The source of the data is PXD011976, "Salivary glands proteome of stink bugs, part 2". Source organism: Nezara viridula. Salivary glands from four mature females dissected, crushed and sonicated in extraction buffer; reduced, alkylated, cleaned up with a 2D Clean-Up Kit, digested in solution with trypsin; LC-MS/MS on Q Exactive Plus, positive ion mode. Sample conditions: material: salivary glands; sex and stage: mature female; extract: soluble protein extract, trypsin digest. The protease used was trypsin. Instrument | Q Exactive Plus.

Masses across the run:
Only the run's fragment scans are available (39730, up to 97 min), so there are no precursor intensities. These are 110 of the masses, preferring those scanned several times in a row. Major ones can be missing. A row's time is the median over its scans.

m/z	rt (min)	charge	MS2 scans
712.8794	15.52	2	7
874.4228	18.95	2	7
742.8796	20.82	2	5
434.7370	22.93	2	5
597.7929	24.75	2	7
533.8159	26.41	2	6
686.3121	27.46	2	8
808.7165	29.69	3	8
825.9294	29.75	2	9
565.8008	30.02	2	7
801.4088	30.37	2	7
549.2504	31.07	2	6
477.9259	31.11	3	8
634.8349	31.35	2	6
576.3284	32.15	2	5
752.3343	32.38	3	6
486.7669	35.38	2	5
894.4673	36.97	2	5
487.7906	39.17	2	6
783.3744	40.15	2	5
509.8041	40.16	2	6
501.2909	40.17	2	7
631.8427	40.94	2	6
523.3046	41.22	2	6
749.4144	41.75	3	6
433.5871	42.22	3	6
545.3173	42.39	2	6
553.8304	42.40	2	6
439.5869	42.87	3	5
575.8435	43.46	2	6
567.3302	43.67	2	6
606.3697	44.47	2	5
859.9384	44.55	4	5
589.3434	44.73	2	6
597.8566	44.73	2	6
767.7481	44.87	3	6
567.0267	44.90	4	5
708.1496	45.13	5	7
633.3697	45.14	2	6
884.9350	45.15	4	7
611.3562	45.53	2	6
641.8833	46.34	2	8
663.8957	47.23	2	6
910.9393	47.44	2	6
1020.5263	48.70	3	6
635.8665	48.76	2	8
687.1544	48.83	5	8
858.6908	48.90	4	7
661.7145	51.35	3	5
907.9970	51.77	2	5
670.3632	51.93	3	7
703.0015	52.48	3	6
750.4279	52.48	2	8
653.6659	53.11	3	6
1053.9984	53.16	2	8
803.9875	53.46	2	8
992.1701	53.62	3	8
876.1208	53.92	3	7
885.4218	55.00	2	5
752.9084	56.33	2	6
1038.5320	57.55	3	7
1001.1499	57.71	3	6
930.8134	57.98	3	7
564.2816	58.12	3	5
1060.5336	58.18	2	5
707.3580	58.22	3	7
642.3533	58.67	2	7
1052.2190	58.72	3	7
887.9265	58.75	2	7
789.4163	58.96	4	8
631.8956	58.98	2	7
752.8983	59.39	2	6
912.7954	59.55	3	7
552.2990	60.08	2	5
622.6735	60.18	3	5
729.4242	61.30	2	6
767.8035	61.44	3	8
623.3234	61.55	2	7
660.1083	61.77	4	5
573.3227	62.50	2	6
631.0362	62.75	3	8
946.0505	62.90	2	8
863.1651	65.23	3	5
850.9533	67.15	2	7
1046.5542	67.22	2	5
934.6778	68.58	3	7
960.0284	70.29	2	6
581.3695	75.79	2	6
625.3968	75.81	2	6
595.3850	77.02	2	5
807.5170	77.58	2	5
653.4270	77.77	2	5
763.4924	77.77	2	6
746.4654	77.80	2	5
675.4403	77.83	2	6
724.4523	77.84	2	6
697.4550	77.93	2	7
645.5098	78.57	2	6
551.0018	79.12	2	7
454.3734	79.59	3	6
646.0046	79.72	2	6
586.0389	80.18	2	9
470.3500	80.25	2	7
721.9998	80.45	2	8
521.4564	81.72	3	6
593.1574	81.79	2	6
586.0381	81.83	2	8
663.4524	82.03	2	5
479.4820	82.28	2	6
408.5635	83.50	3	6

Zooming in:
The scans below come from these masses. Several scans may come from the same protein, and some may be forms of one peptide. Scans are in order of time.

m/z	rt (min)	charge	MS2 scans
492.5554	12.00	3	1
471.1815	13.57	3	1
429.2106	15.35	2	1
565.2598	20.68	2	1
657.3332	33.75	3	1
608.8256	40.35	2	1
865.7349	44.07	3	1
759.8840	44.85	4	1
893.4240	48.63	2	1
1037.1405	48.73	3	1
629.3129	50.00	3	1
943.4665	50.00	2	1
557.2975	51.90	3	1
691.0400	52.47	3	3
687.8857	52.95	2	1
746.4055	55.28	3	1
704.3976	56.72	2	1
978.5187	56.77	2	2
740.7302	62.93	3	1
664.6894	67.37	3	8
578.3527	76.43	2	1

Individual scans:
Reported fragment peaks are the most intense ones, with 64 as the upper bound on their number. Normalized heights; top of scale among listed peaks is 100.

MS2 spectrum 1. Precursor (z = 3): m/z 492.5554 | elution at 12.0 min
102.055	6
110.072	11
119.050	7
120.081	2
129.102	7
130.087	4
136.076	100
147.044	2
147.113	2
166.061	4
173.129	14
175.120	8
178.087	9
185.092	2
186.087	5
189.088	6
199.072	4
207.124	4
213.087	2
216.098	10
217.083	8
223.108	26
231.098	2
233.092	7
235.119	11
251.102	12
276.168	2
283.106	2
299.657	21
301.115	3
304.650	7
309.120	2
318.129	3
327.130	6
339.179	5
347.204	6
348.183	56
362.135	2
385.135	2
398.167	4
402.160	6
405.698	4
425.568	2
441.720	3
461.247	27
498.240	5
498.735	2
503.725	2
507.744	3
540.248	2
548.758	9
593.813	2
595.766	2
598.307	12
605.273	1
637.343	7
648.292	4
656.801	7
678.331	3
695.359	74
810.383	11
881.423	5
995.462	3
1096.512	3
Peptide matches:
#1 YSETNADPHNATR (confident)
Source protein: Fatty acid desaturase domain-containing protein (NEZAVI_LOCUS8518, A0A9P0HB06)
Ion assignments: 102.055 -> immonium E, 110.072 -> immonium H, 136.076 -> immonium Y, 175.120 -> y1, 185.092 -> internal-DP-28, 186.087 -> internal-NA, 189.088 -> internal-SE-28, 199.072 -> internal-SE-18, 207.124 -> internal-PH-28, 213.087 -> internal-DP, 216.098 -> internal-TN, 217.083 -> internal-SE, 223.108 -> a2, 231.098 -> internal-ET, 233.092 -> b2-18, 235.119 -> internal-PH, 251.102 -> b2, 276.168 -> y2, 299.657 -> y5^2+, 301.115 -> internal-NAD, 318.129 -> internal-SET, 339.179 -> y6-18^2+, 347.204 -> y3, 348.183 -> y6^2+, 362.135 -> b3-18, 398.167 -> internal-NADP, 402.160 -> internal-TNAD, 405.698 -> y7^2+, 461.247 -> y4, 498.240 -> y9^2+, 540.248 -> y10-17^2+, 548.758 -> y10^2+, 598.307 -> y5, 648.292 -> y12-17^2+, 656.801 -> y12^2+, 678.331 -> y6-17, 695.359 -> y6, 810.383 -> y7, 881.423 -> y8, 995.462 -> y9, 1096.512 -> y10

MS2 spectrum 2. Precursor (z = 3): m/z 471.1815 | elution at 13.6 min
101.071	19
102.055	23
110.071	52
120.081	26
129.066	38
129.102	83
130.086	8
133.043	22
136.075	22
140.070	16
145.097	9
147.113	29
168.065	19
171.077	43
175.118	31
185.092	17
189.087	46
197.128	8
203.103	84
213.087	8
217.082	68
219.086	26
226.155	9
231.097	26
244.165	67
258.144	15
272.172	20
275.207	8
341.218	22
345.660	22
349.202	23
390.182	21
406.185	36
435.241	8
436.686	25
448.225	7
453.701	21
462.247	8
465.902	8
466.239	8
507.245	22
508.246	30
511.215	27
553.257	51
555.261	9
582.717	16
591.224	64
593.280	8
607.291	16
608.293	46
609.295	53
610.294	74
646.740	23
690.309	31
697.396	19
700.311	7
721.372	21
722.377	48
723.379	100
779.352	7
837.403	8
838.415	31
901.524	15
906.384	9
Peptide matches:
#1 TEC[Carbamidomethyl]DSEHFAC[Carbamidomethyl]R (confident)
Source protein: SEA domain-containing protein (NEZAVI_LOCUS12163, A0A9P0MT44)
Ion assignments: 102.055 -> immonium E, 110.071 -> immonium H, 120.081 -> immonium F, 133.043 -> immonium C(cam), 175.118 -> y1, 203.103 -> a2, 213.087 -> b2-18, 231.097 -> b2, 345.660 -> y5^2+, 406.185 -> y3, 453.701 -> y7^2+, 511.215 -> y8^2+, 553.257 -> y4, 582.717 -> y9-17^2+, 591.224 -> y9^2+, 646.740 -> y10-18^2+, 690.309 -> y5, 906.384 -> y7

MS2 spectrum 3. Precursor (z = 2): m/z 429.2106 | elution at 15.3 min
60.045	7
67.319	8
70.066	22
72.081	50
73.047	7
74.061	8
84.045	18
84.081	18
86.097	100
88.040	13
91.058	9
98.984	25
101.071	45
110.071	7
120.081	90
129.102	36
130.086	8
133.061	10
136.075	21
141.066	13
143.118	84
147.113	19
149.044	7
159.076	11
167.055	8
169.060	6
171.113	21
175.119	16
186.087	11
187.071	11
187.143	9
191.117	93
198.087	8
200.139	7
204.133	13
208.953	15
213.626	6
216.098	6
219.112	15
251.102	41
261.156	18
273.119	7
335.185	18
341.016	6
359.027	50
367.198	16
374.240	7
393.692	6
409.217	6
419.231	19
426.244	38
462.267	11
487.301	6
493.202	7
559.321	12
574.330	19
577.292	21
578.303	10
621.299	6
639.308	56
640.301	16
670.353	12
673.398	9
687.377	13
Peptide matches:
#1 AFGSQYGK (confident)
Source protein: vitamin-K-epoxide reductase (warfarin-sensitive) (NEZAVI_LOCUS12055, A0A9P0HK87)
Ion assignments: 60.045 -> immonium S, 84.045 -> immonium Q-17, 84.081 -> immonium K-17, 101.071 -> immonium Q, 120.081 -> immonium F, 129.102 -> y1-18, 130.086 -> y1-17, 136.075 -> immonium Y, 147.113 -> y1, 191.117 -> a2, 204.133 -> y2, 219.112 -> b2, 273.119 -> internal-GSQ, 367.198 -> y3, 393.692 -> y7^2+, 621.299 -> y6-18, 639.308 -> y6

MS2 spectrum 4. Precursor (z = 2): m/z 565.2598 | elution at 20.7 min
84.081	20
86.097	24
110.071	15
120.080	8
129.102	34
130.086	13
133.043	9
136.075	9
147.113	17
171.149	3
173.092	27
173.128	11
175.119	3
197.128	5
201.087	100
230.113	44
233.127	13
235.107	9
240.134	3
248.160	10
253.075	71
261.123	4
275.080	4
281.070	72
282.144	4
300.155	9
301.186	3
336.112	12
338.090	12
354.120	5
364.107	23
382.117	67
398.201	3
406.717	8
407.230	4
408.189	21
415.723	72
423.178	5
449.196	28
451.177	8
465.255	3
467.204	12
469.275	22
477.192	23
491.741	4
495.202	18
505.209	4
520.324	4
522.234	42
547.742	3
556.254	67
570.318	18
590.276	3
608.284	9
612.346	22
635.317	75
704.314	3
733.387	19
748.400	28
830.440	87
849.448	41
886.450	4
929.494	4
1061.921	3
Peptide matches:
#1 C[Pyro-carbamidomethyl]HTILNC[Carbamidomethyl]TK (leaning)
Source protein: Succinate dehydrogenase [ubiquinone] iron-sulfur subunit, mitochondrial (NEZAVI_LOCUS12696, A0A9P0HM48), if the peptide is right
Ion assignments: 84.081 -> immonium K-17, 86.097 -> immonium L/I, 110.071 -> immonium H, 129.102 -> y1-18, 130.086 -> y1-17, 133.043 -> immonium C(cam), 147.113 -> y1, 248.160 -> y2, 253.075 -> a2, 275.080 -> internal-NC[Carbamidomethyl], 281.070 -> b2, 354.120 -> a3, 364.107 -> b3-18, 382.117 -> b3, 408.189 -> y3, 467.204 -> a4, 477.192 -> b4-18, 495.202 -> b4, 505.209 -> y4-17, 522.234 -> y4, 556.254 -> precursor-18^2+, 590.276 -> b5-18, 608.284 -> b5, 635.317 -> y5, 704.314 -> b6-18, 748.400 -> y6, 849.448 -> y7

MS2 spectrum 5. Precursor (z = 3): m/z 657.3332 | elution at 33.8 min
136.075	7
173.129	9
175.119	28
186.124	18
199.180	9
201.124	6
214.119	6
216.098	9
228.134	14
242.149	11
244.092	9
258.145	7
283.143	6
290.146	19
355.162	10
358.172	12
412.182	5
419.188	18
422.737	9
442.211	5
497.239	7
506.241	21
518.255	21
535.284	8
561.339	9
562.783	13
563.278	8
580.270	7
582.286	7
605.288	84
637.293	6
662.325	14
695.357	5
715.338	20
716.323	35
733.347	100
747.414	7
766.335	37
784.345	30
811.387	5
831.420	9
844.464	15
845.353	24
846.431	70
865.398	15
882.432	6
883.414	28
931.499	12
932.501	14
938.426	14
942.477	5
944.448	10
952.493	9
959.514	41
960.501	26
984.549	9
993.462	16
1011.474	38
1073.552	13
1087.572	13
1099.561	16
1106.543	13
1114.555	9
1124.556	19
Peptide matches:
#1 EGDKPAGEVQLLQSVEDR (confident)
Source protein: Succinate dehydrogenase [ubiquinone] iron-sulfur subunit, mitochondrial (NEZAVI_LOCUS12696, A0A9P0HM48)
Ion assignments: 175.119 -> y1, 216.098 -> internal-QS, 228.134 -> internal-VQ, 242.149 -> internal-QL, 290.146 -> y2, 355.162 -> internal-PAGE, 358.172 -> y6-18^2+, 412.182 -> b4-18, 419.188 -> y3, 442.211 -> b9^2+, 497.239 -> b10-18^2+, 506.241 -> b10^2+, 518.255 -> y4, 535.284 -> y9-18^2+, 562.783 -> b11^2+, 580.270 -> b6-18, 582.286 -> internal-PAGEVQ, 605.288 -> y5, 637.293 -> b7-18, 715.338 -> y6-18, 716.323 -> y6-17, 733.347 -> y6, 766.335 -> b8-18, 784.345 -> b8, 846.431 -> y7, 865.398 -> b9-18, 883.414 -> b9, 959.514 -> y8, 993.462 -> b10-18, 1011.474 -> b10, 1087.572 -> y9, 1106.543 -> b11-18, 1124.556 -> b11

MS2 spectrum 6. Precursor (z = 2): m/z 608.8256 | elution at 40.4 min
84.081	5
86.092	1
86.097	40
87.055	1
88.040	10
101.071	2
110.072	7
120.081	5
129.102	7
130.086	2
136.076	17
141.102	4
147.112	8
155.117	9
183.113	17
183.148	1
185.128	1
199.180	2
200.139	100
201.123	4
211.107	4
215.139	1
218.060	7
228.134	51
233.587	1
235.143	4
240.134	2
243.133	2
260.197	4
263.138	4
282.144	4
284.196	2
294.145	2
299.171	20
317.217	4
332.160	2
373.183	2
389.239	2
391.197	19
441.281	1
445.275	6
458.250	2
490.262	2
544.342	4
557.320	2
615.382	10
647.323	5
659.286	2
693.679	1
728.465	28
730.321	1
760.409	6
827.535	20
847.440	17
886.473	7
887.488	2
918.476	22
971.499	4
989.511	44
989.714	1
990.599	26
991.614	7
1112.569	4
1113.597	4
Peptide matches:
#1 NLAASLEEELK (confident)
Source protein: SEA domain-containing protein (NEZAVI_LOCUS12163, A0A9P0MT44)
Ion assignments: 84.081 -> immonium K-17, 86.097 -> immonium L/I, 87.055 -> a1, 129.102 -> y1-18, 130.086 -> y1-17, 147.112 -> y1, 183.113 -> internal-SL-18, 185.128 -> internal-LA, 200.139 -> a2, 201.123 -> internal-SL, 211.107 -> b2-17, 215.139 -> internal-LE-28, 228.134 -> b2, 243.133 -> internal-LE, 260.197 -> y2, 282.144 -> b3-17, 299.171 -> b3, 389.239 -> y3, 647.323 -> y5, 760.409 -> y6, 847.440 -> y7, 918.476 -> y8, 971.499 -> y9-18, 989.511 -> y9
Further peaks fit a co-eluting peptide: NLYVIAVQGIK/2 at m/z 609.37, with 317.217 -> y3, 391.197 -> b3, 445.275 -> y4, 490.262 -> b4, 544.342 -> y5, 615.382 -> y6, 728.465 -> y7, 827.535 -> y8, 990.599 -> y9

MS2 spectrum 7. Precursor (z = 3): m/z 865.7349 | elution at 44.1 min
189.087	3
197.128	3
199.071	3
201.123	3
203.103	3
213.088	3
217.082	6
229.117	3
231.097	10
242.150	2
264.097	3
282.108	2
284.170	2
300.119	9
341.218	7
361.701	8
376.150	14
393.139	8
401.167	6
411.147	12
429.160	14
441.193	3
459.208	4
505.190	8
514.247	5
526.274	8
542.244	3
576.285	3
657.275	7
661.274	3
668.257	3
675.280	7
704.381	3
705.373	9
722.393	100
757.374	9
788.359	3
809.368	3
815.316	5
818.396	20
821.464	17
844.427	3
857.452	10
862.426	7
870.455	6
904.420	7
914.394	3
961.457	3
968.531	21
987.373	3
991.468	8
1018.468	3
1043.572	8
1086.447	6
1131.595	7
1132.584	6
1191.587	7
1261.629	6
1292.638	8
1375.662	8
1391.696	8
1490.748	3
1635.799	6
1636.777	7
Peptide matches:
#1 ESTELDIGDPYDEYFVPVNQHK (confident)
Source protein: SEA domain-containing protein (NEZAVI_LOCUS12163, A0A9P0MT44)
Ion assignments: 189.087 -> a2, 197.128 -> internal-VP, 199.071 -> b2-18, 201.123 -> internal-LD-28, 203.103 -> internal-TE-28, 213.088 -> internal-DP, 217.082 -> b2, 229.117 -> internal-LD, 231.097 -> internal-TE, 284.170 -> y2, 300.119 -> b3-18, 361.701 -> y6^2+, 376.150 -> internal-DPY, 401.167 -> internal-DIGD, 429.160 -> b4-18, 459.208 -> internal-TELD, 505.190 -> internal-PYDE, 526.274 -> y4, 542.244 -> b5-18, 576.285 -> internal-PVNQH, 657.275 -> b6-18, 668.257 -> internal-PYDEY, 675.280 -> b6, 705.373 -> y6-17, 722.393 -> y6, 788.359 -> b7, 818.396 -> y13^2+, 821.464 -> y7, 904.420 -> y15^2+, 968.531 -> y8, 1018.468 -> y17^2+, 1131.595 -> y9, 1375.662 -> y11

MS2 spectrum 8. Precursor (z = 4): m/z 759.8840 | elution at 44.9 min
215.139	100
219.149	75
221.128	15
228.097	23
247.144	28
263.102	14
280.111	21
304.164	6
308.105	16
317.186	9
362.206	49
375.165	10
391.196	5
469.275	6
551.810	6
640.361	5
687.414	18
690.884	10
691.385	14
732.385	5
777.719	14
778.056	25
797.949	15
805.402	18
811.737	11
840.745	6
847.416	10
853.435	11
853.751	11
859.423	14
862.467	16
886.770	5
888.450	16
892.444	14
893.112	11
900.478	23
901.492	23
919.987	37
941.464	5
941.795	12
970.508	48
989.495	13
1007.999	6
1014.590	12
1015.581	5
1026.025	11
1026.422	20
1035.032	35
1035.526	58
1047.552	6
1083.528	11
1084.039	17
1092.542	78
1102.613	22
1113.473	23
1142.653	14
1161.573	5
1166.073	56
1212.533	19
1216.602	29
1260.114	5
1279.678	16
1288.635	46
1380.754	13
Peptide matches:
#1 TLFVGSTFDETDETITHQIVDRPSLSK (confident)
Source protein: Pescadillo homolog (NEZAVI_LOCUS2571, A0A9P0GXN0)
Ion assignments: 215.139 -> b2, 219.149 -> internal-FV-28, 247.144 -> internal-FV, 263.102 -> internal-FD, 304.164 -> internal-FVG, 362.206 -> b3, 391.196 -> internal-FVGS, 640.361 -> y11^2+, 687.414 -> y6, 690.884 -> y12^2+, 691.385 -> y12^2+ M+1, 777.719 -> y20^3+, 778.056 -> y20^3+ M+1, 797.949 -> y14^2+, 853.435 -> b8, 859.423 -> y23^3+, 862.467 -> y15^2+, 892.444 -> y24^3+, 919.987 -> y16^2+, 941.464 -> y25^3+, 941.795 -> y25^3+ M+1, 970.508 -> y17^2+, 1014.590 -> y9, 1026.025 -> y18-18^2+, 1035.032 -> y18^2+, 1035.526 -> y18^2+ M+1, 1083.528 -> y19-18^2+, 1084.039 -> y19-17^2+, 1092.542 -> y19^2+, 1142.653 -> y10, 1166.073 -> y20^2+, 1216.602 -> y21^2+, 1260.114 -> y22^2+, 1288.635 -> y23^2+, 1380.754 -> y12

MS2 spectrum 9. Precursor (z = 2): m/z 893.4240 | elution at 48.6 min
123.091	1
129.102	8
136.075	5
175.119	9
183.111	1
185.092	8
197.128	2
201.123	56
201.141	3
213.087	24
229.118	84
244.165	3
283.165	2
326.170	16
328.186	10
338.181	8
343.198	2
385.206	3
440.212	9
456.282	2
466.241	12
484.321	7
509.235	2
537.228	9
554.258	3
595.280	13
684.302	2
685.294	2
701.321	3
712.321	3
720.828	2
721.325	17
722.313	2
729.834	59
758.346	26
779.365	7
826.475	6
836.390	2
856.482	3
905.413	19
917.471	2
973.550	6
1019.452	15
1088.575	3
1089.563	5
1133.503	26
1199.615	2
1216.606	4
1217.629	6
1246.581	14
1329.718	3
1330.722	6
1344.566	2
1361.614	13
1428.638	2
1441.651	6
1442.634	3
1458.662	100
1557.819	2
Peptide matches:
#1 DLVPDLNNFYEQYR (confident)
Source protein: Succinate dehydrogenase [ubiquinone] iron-sulfur subunit, mitochondrial (NEZAVI_LOCUS12696, A0A9P0HM48)
Ion assignments: 136.075 -> immonium Y, 175.119 -> y1, 185.092 -> internal-PD-28, 197.128 -> internal-VP, 201.123 -> a2, 213.087 -> internal-PD, 229.118 -> b2, 326.170 -> internal-PDL, 328.186 -> b3, 338.181 -> y2, 440.212 -> internal-PDLN, 466.241 -> y3, 554.258 -> internal-PDLNN, 595.280 -> y4, 701.321 -> internal-PDLNNF, 720.828 -> y11-18^2+, 721.325 -> y11-17^2+, 729.834 -> y11^2+, 758.346 -> y5, 779.365 -> y12^2+, 905.413 -> y6, 1019.452 -> y7, 1133.503 -> y8, 1246.581 -> y9, 1361.614 -> y10, 1441.651 -> y11-17, 1458.662 -> y11

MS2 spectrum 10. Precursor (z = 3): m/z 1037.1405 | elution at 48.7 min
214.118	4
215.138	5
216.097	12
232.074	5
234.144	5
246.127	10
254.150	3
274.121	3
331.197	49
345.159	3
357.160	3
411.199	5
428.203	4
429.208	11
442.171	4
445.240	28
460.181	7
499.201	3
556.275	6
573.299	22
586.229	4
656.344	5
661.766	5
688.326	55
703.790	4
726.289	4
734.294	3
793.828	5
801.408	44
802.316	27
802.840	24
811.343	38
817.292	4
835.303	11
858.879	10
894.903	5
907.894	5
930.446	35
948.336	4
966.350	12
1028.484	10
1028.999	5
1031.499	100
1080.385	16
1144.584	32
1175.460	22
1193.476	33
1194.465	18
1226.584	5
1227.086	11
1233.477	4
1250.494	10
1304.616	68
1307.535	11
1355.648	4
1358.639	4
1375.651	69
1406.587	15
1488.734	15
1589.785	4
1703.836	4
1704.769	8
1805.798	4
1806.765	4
Peptide matches:
#1 EGIC[Carbamidomethyl]GSC[Carbamidomethyl]AMNIGGVNTLAC[Carbamidomethyl]ITEIDQNPSK (confident)
Source protein: Succinate dehydrogenase [ubiquinone] iron-sulfur subunit, mitochondrial (NEZAVI_LOCUS12696, A0A9P0HM48)
Ion assignments: 214.118 -> y4-18^2+, 215.138 -> internal-TL, 216.097 -> internal-NT, 232.074 -> internal-C[Carbamidomethyl]A, 234.144 -> y2, 246.127 -> internal-IC[Carbamidomethyl]-28, 274.121 -> internal-IC[Carbamidomethyl], 331.197 -> y3, 345.159 -> internal-LAC[Carbamidomethyl], 442.171 -> b4-18, 445.240 -> y4, 460.181 -> b4, 499.201 -> b5-18, 556.275 -> y5-17, 573.299 -> y5, 586.229 -> b6-18, 688.326 -> y6, 801.408 -> y7, 817.292 -> b8-18, 835.303 -> b8, 930.446 -> y8, 948.336 -> b9-18, 966.350 -> b9, 1031.499 -> y9, 1080.385 -> b10, 1144.584 -> y10, 1175.460 -> b11-18, 1193.476 -> b11, 1233.477 -> b12-17, 1250.494 -> b12, 1304.616 -> y11, 1375.651 -> y12, 1406.587 -> b14, 1488.734 -> y13, 1589.785 -> y14, 1703.836 -> y15, 1805.798 -> b18

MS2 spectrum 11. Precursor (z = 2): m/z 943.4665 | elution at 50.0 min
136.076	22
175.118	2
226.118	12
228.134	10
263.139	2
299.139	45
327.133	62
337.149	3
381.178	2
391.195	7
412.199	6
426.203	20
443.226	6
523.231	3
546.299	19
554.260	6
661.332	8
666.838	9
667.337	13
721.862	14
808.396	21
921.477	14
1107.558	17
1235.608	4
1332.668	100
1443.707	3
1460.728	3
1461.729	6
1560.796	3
Peptide matches:
#1 YYVQPQWIFDSVNAR (confident)
Source protein: Pescadillo homolog (NEZAVI_LOCUS2571, A0A9P0GXN0)
Ion assignments: 136.076 -> immonium Y, 175.118 -> y1, 226.118 -> internal-QP, 228.134 -> internal-VQ, 263.139 -> internal-YV, 299.139 -> a2, 327.133 -> b2, 391.195 -> internal-YVQ, 412.199 -> internal-PQW, 426.203 -> b3, 546.299 -> y5, 554.260 -> b4, 661.332 -> y6, 666.838 -> y11^2+, 667.337 -> y11^2+ M+1, 721.862 -> y12-18^2+, 808.396 -> y7, 921.477 -> y8, 1107.558 -> y9, 1235.608 -> y10, 1332.668 -> y11, 1443.707 -> y12-17, 1460.728 -> y12

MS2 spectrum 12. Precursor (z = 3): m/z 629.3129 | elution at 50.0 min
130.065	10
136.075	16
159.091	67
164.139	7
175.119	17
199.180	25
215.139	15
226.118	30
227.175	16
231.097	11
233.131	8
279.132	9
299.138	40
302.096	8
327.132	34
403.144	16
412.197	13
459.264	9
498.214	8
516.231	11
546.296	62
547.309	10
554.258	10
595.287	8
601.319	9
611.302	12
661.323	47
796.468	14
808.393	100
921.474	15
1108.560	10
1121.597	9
The same neutral mass as scan 11, in a different charge state and at about the same time. Recurring here: scan 11's b2, b4, y1, y5, y6, y7 and y8.
Peptide matches:
#1 YYVQPQWIFDSVNAR (confident)
Source protein: Pescadillo homolog (NEZAVI_LOCUS2571, A0A9P0GXN0)
Ion assignments: 136.075 -> immonium Y, 159.091 -> immonium W, 175.119 -> y1, 226.118 -> internal-QP, 299.138 -> a2, 327.132 -> b2, 412.197 -> internal-PQW, 459.264 -> y4, 546.296 -> y5, 554.258 -> b4, 661.323 -> y6, 808.393 -> y7, 921.474 -> y8

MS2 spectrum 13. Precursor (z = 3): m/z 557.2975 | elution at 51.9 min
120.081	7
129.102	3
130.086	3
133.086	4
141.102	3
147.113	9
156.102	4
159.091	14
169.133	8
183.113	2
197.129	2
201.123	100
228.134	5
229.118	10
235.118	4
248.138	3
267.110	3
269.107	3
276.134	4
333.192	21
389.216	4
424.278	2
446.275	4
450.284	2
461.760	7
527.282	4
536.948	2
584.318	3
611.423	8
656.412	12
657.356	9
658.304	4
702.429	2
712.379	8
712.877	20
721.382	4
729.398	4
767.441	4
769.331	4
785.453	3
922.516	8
Peptide matches:
#1 DIQFLMHEPIIWK (confident)
Source protein: Pescadillo homolog (NEZAVI_LOCUS2571, A0A9P0GXN0)
Ion assignments: 120.081 -> immonium F, 129.102 -> y1-18, 130.086 -> y1-17, 147.113 -> y1, 159.091 -> immonium W, 201.123 -> a2, 229.118 -> b2, 248.138 -> internal-QF-28, 267.110 -> internal-HE, 269.107 -> internal-MH, 276.134 -> internal-QF, 333.192 -> y2, 389.216 -> internal-IQF, 446.275 -> y3, 461.760 -> y7^2+, 527.282 -> y8^2+, 656.412 -> y5, 657.356 -> y10^2+, 712.379 -> y11-18^2+, 712.877 -> y11-17^2+, 721.382 -> y11^2+, 767.441 -> y6-18, 785.453 -> y6, 922.516 -> y7

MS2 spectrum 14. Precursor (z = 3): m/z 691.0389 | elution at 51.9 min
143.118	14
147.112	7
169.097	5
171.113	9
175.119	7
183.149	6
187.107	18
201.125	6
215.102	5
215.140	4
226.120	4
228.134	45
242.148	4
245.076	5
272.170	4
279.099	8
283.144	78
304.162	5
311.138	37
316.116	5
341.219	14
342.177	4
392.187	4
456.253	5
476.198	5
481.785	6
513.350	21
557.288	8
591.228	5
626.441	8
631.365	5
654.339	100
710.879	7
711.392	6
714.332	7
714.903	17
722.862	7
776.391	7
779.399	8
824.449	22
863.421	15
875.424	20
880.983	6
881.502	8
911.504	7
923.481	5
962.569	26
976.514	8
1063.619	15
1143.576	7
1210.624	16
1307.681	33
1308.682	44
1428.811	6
Peptide matches:
#1 YFIGAVLPPHLSPFVEER (confident)
Source protein: Pescadillo homolog (NEZAVI_LOCUS2571, A0A9P0GXN0)
Ion assignments: 143.118 -> internal-IG-28, 171.113 -> internal-IG, 175.119 -> y1, 201.125 -> internal-LS, 228.134 -> internal-GAV, 242.148 -> internal-IGA, 283.144 -> a2, 304.162 -> y2, 311.138 -> b2, 341.219 -> internal-IGAV, 557.288 -> y9^2+, 654.339 -> y11^2+, 710.879 -> y12^2+, 776.391 -> y6, 824.449 -> y15^2+, 863.421 -> y7, 880.983 -> y16^2+, 976.514 -> y8, 1210.624 -> y10, 1307.681 -> y11, 1308.682 -> y11 M+1

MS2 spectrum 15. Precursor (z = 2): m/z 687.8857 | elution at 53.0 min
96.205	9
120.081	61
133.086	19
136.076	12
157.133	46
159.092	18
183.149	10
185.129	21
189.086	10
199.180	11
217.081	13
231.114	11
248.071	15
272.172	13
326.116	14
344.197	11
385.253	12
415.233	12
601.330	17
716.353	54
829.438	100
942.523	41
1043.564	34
Peptide matches:
#1 ALFTLLDSELPR (confident)
Source protein: HEAT repeat-containing protein 5A (NEZAVI_LOCUS11422, A0A9P0MU54)
Ion assignments: 120.081 -> immonium F, 157.133 -> a2, 185.129 -> b2, 189.086 -> internal-SE-28, 217.081 -> internal-SE, 272.172 -> y2, 385.253 -> y3, 415.233 -> b4-18, 601.330 -> y5, 716.353 -> y6, 829.438 -> y7, 942.523 -> y8, 1043.564 -> y9

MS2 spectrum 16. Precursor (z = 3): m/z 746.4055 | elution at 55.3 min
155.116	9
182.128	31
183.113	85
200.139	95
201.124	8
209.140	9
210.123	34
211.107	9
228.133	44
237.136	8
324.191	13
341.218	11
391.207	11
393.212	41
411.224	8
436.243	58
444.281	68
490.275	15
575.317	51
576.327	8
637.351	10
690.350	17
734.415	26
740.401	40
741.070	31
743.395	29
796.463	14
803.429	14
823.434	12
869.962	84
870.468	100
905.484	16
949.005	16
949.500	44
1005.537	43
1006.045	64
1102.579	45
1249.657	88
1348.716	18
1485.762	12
Peptide matches:
#1 QVLSAPGVHVFGELLDMPSIK (confident)
Source protein: PCI domain-containing protein (NEZAVI_LOCUS7352, A0A9P0H944)
Ion assignments: 183.113 -> internal-LS-18, 200.139 -> a2, 201.124 -> internal-LS, 209.140 -> internal-VH-28, 210.123 -> b2-18, 211.107 -> b2-17, 228.133 -> b2, 237.136 -> internal-VH, 324.191 -> b3-17, 341.218 -> b3, 391.207 -> internal-PGVH, 393.212 -> y7-18^2+, 411.224 -> b4-17, 436.243 -> b9-18^2+, 444.281 -> y4, 490.275 -> internal-PGVHV, 575.317 -> y5, 690.350 -> y6, 734.415 -> b8-18, 740.401 -> precursor-18^3+, 743.395 -> y13^2+, 803.429 -> y7, 823.434 -> b16-17^2+, 869.962 -> y16^2+, 870.468 -> y16^2+ M+1, 905.484 -> y17^2+, 949.005 -> y18^2+, 1005.537 -> y19^2+, 1006.045 -> y19^2+ M+1, 1102.579 -> y10, 1249.657 -> y11, 1348.716 -> y12, 1485.762 -> y13

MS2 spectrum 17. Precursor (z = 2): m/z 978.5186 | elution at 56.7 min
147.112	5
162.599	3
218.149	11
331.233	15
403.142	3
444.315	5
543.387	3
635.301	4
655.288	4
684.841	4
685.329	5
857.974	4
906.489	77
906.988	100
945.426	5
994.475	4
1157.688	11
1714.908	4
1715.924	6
Peptide matches:
#1 GSPPMTNNPLEQFVILAK (fairly confident)
Source protein: PCI domain-containing protein (NEZAVI_LOCUS7352, A0A9P0H944)
Ion assignments: 147.112 -> y1, 218.149 -> y2, 331.233 -> y3, 444.315 -> y4, 543.387 -> y5, 655.288 -> internal-PPMTNN, 857.974 -> y15^2+, 906.489 -> y16^2+, 906.988 -> y16^2+ M+1, 1157.688 -> y10, 1714.908 -> y15, 1715.924 -> y15 M+1

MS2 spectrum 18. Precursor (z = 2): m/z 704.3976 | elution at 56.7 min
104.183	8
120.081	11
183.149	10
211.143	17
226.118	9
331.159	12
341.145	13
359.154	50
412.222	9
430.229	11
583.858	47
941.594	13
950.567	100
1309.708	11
Peptide matches:
#1 VGSDVPIIFSFVK (tentative)
Source protein: Carboxylic ester hydrolase (NEZAVI_LOCUS5093, A0A9P0EAK3), if the peptide is right
Ion assignments: 120.081 -> immonium F, 183.149 -> internal-PI-28, 211.143 -> internal-PI, 226.118 -> b3-18, 331.159 -> a4, 341.145 -> b4-18, 359.154 -> b4, 950.567 -> y8

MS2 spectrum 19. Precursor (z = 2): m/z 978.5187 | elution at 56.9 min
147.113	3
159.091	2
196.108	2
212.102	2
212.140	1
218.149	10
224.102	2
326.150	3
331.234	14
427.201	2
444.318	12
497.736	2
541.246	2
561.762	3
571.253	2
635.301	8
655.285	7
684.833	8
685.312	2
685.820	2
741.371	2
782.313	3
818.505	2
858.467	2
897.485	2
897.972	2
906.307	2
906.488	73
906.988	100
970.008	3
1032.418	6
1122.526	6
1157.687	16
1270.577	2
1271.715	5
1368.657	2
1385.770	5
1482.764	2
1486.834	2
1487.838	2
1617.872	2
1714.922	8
The same precursor as scan 17 and at about the same time. Shared peaks include scan 17's y1, y2, y3, y4, y10, y15 and y16^2+.
Peptide matches:
#1 GSPPMTNNPLEQFVILAK (confident)
Source protein: PCI domain-containing protein (NEZAVI_LOCUS7352, A0A9P0H944)
Ion assignments: 147.113 -> y1, 212.102 -> internal-NP, 218.149 -> y2, 224.102 -> b3-18, 326.150 -> internal-PPM, 331.234 -> y3, 427.201 -> internal-PPMT, 444.318 -> y4, 541.246 -> internal-PPMTN, 571.253 -> b6, 655.285 -> internal-PPMTNN, 782.313 -> b8-17, 818.505 -> y7, 897.485 -> y16-18^2+, 897.972 -> y16-17^2+, 906.488 -> y16^2+, 906.988 -> y16^2+ M+1, 970.008 -> precursor-17^2+, 1157.687 -> y10, 1271.715 -> y11, 1385.770 -> y12, 1486.834 -> y13, 1487.838 -> y13 M+1, 1617.872 -> y14, 1714.922 -> y15

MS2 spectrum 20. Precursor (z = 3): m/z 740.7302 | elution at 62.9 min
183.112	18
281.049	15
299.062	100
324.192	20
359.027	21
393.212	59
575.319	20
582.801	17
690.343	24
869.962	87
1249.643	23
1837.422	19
Against scan 16, this peptide measures about 17.03 Da lighter. The peaks in common include scan 16's y5, y6, y11 and y16^2+. Shifted by that mass: that scan's b3 to 324.192.
Peptide matches:
#1 [Gln->pyro-Glu]-QVLSAPGVHVFGELLDMPSIK (fairly confident)
Source protein: PCI domain-containing protein (NEZAVI_LOCUS7352, A0A9P0H944)
Ion assignments: 183.112 -> a2, 324.192 -> b3, 393.212 -> b4-18, 575.319 -> y5, 690.343 -> y6, 869.962 -> y16^2+, 1249.643 -> y11

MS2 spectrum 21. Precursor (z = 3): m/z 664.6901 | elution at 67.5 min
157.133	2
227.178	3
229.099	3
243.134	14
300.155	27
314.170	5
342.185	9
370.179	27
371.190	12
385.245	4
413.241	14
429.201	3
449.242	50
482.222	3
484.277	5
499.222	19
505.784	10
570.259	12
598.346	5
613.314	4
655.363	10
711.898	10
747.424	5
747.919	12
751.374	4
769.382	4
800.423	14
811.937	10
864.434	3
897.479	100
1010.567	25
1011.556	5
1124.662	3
Peptide matches: none found

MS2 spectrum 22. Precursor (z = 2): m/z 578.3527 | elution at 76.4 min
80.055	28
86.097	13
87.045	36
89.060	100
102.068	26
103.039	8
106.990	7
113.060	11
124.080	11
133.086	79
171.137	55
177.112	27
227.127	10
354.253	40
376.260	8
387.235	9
Peptide matches: no peptide assigned

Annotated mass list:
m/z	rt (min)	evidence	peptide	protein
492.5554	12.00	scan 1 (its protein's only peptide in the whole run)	YSETNADPHNATR	Fatty acid desaturase domain-containing protein (A0A9P0HB06) (rests on one peptide)
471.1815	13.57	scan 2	TEC[Carbamidomethyl]DSEHFAC[Carbamidomethyl]R	SEA domain-containing protein (A0A9P0MT44)
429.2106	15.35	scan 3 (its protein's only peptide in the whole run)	AFGSQYGK	vitamin-K-epoxide reductase (warfarin-sensitive) (A0A9P0HK87) (rests on one peptide)
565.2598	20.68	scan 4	C[Pyro-carbamidomethyl]HTILNC[Carbamidomethyl]TK (uncertain)	Succinate dehydrogenase [ubiquinone] iron-sulfur subunit, mitochondrial (A0A9P0HM48), if the peptide is right
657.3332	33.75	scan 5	EGDKPAGEVQLLQSVEDR	Succinate dehydrogenase [ubiquinone] iron-sulfur subunit, mitochondrial (A0A9P0HM48)
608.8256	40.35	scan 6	NLAASLEEELK	SEA domain-containing protein (A0A9P0MT44)
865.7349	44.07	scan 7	ESTELDIGDPYDEYFVPVNQHK	SEA domain-containing protein (A0A9P0MT44)
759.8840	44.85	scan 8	TLFVGSTFDETDETITHQIVDRPSLSK	Pescadillo homolog (A0A9P0GXN0)
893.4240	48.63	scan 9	DLVPDLNNFYEQYR	Succinate dehydrogenase [ubiquinone] iron-sulfur subunit, mitochondrial (A0A9P0HM48)
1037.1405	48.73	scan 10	EGIC[Carbamidomethyl]GSC[Carbamidomethyl]AMNIGGVNTLAC[Carbamidomethyl]ITEIDQNPSK	Succinate dehydrogenase [ubiquinone] iron-sulfur subunit, mitochondrial (A0A9P0HM48)
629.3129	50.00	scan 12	YYVQPQWIFDSVNAR	Pescadillo homolog (A0A9P0GXN0)
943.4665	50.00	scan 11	YYVQPQWIFDSVNAR	Pescadillo homolog (A0A9P0GXN0)
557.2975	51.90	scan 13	DIQFLMHEPIIWK	Pescadillo homolog (A0A9P0GXN0)
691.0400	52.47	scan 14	YFIGAVLPPHLSPFVEER	Pescadillo homolog (A0A9P0GXN0)
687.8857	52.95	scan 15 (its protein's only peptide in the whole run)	ALFTLLDSELPR	HEAT repeat-containing protein 5A (A0A9P0MU54) (rests on one peptide)
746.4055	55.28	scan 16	QVLSAPGVHVFGELLDMPSIK	PCI domain-containing protein (A0A9P0H944)
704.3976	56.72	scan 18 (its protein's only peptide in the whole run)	VGSDVPIIFSFVK (uncertain)	Carboxylic ester hydrolase (A0A9P0EAK3), if the peptide is right (rests on one peptide)
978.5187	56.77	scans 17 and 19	GSPPMTNNPLEQFVILAK	PCI domain-containing protein (A0A9P0H944)
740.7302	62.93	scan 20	[Gln->pyro-Glu]-QVLSAPGVHVFGELLDMPSIK	PCI domain-containing protein (A0A9P0H944)
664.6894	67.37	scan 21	unlabelled	-
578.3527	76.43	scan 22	unlabelled	-

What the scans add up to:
- Scans 2, 6 and 7: 3 peptides of SEA domain-containing protein (NEZAVI_LOCUS12163, A0A9P0MT44). These scans cover residues 134-155, 280-290 and 1451-1461 of its 1986 residues.
- Scans 5, 9 and 10: 3 peptides of Succinate dehydrogenase [ubiquinone] iron-sulfur subunit, mitochondrial (NEZAVI_LOCUS12696, A0A9P0HM48). These scans cover residues 99-127, 141-154 and 163-180 of its 288 residues. Scan 4 may belong here too.
- Scans 8, 11, 12, 13 and 14: 4 peptides of Pescadillo homolog (NEZAVI_LOCUS2571, A0A9P0GXN0). These scans cover residues 69-81, 358-384, 390-404 and 412-429 of its 593 residues.
- Scans 16, 17, 19 and 20: 2 peptides of PCI domain-containing protein (NEZAVI_LOCUS7352, A0A9P0H944). These scans cover residues 6-23 and 36-56 of its 266 residues.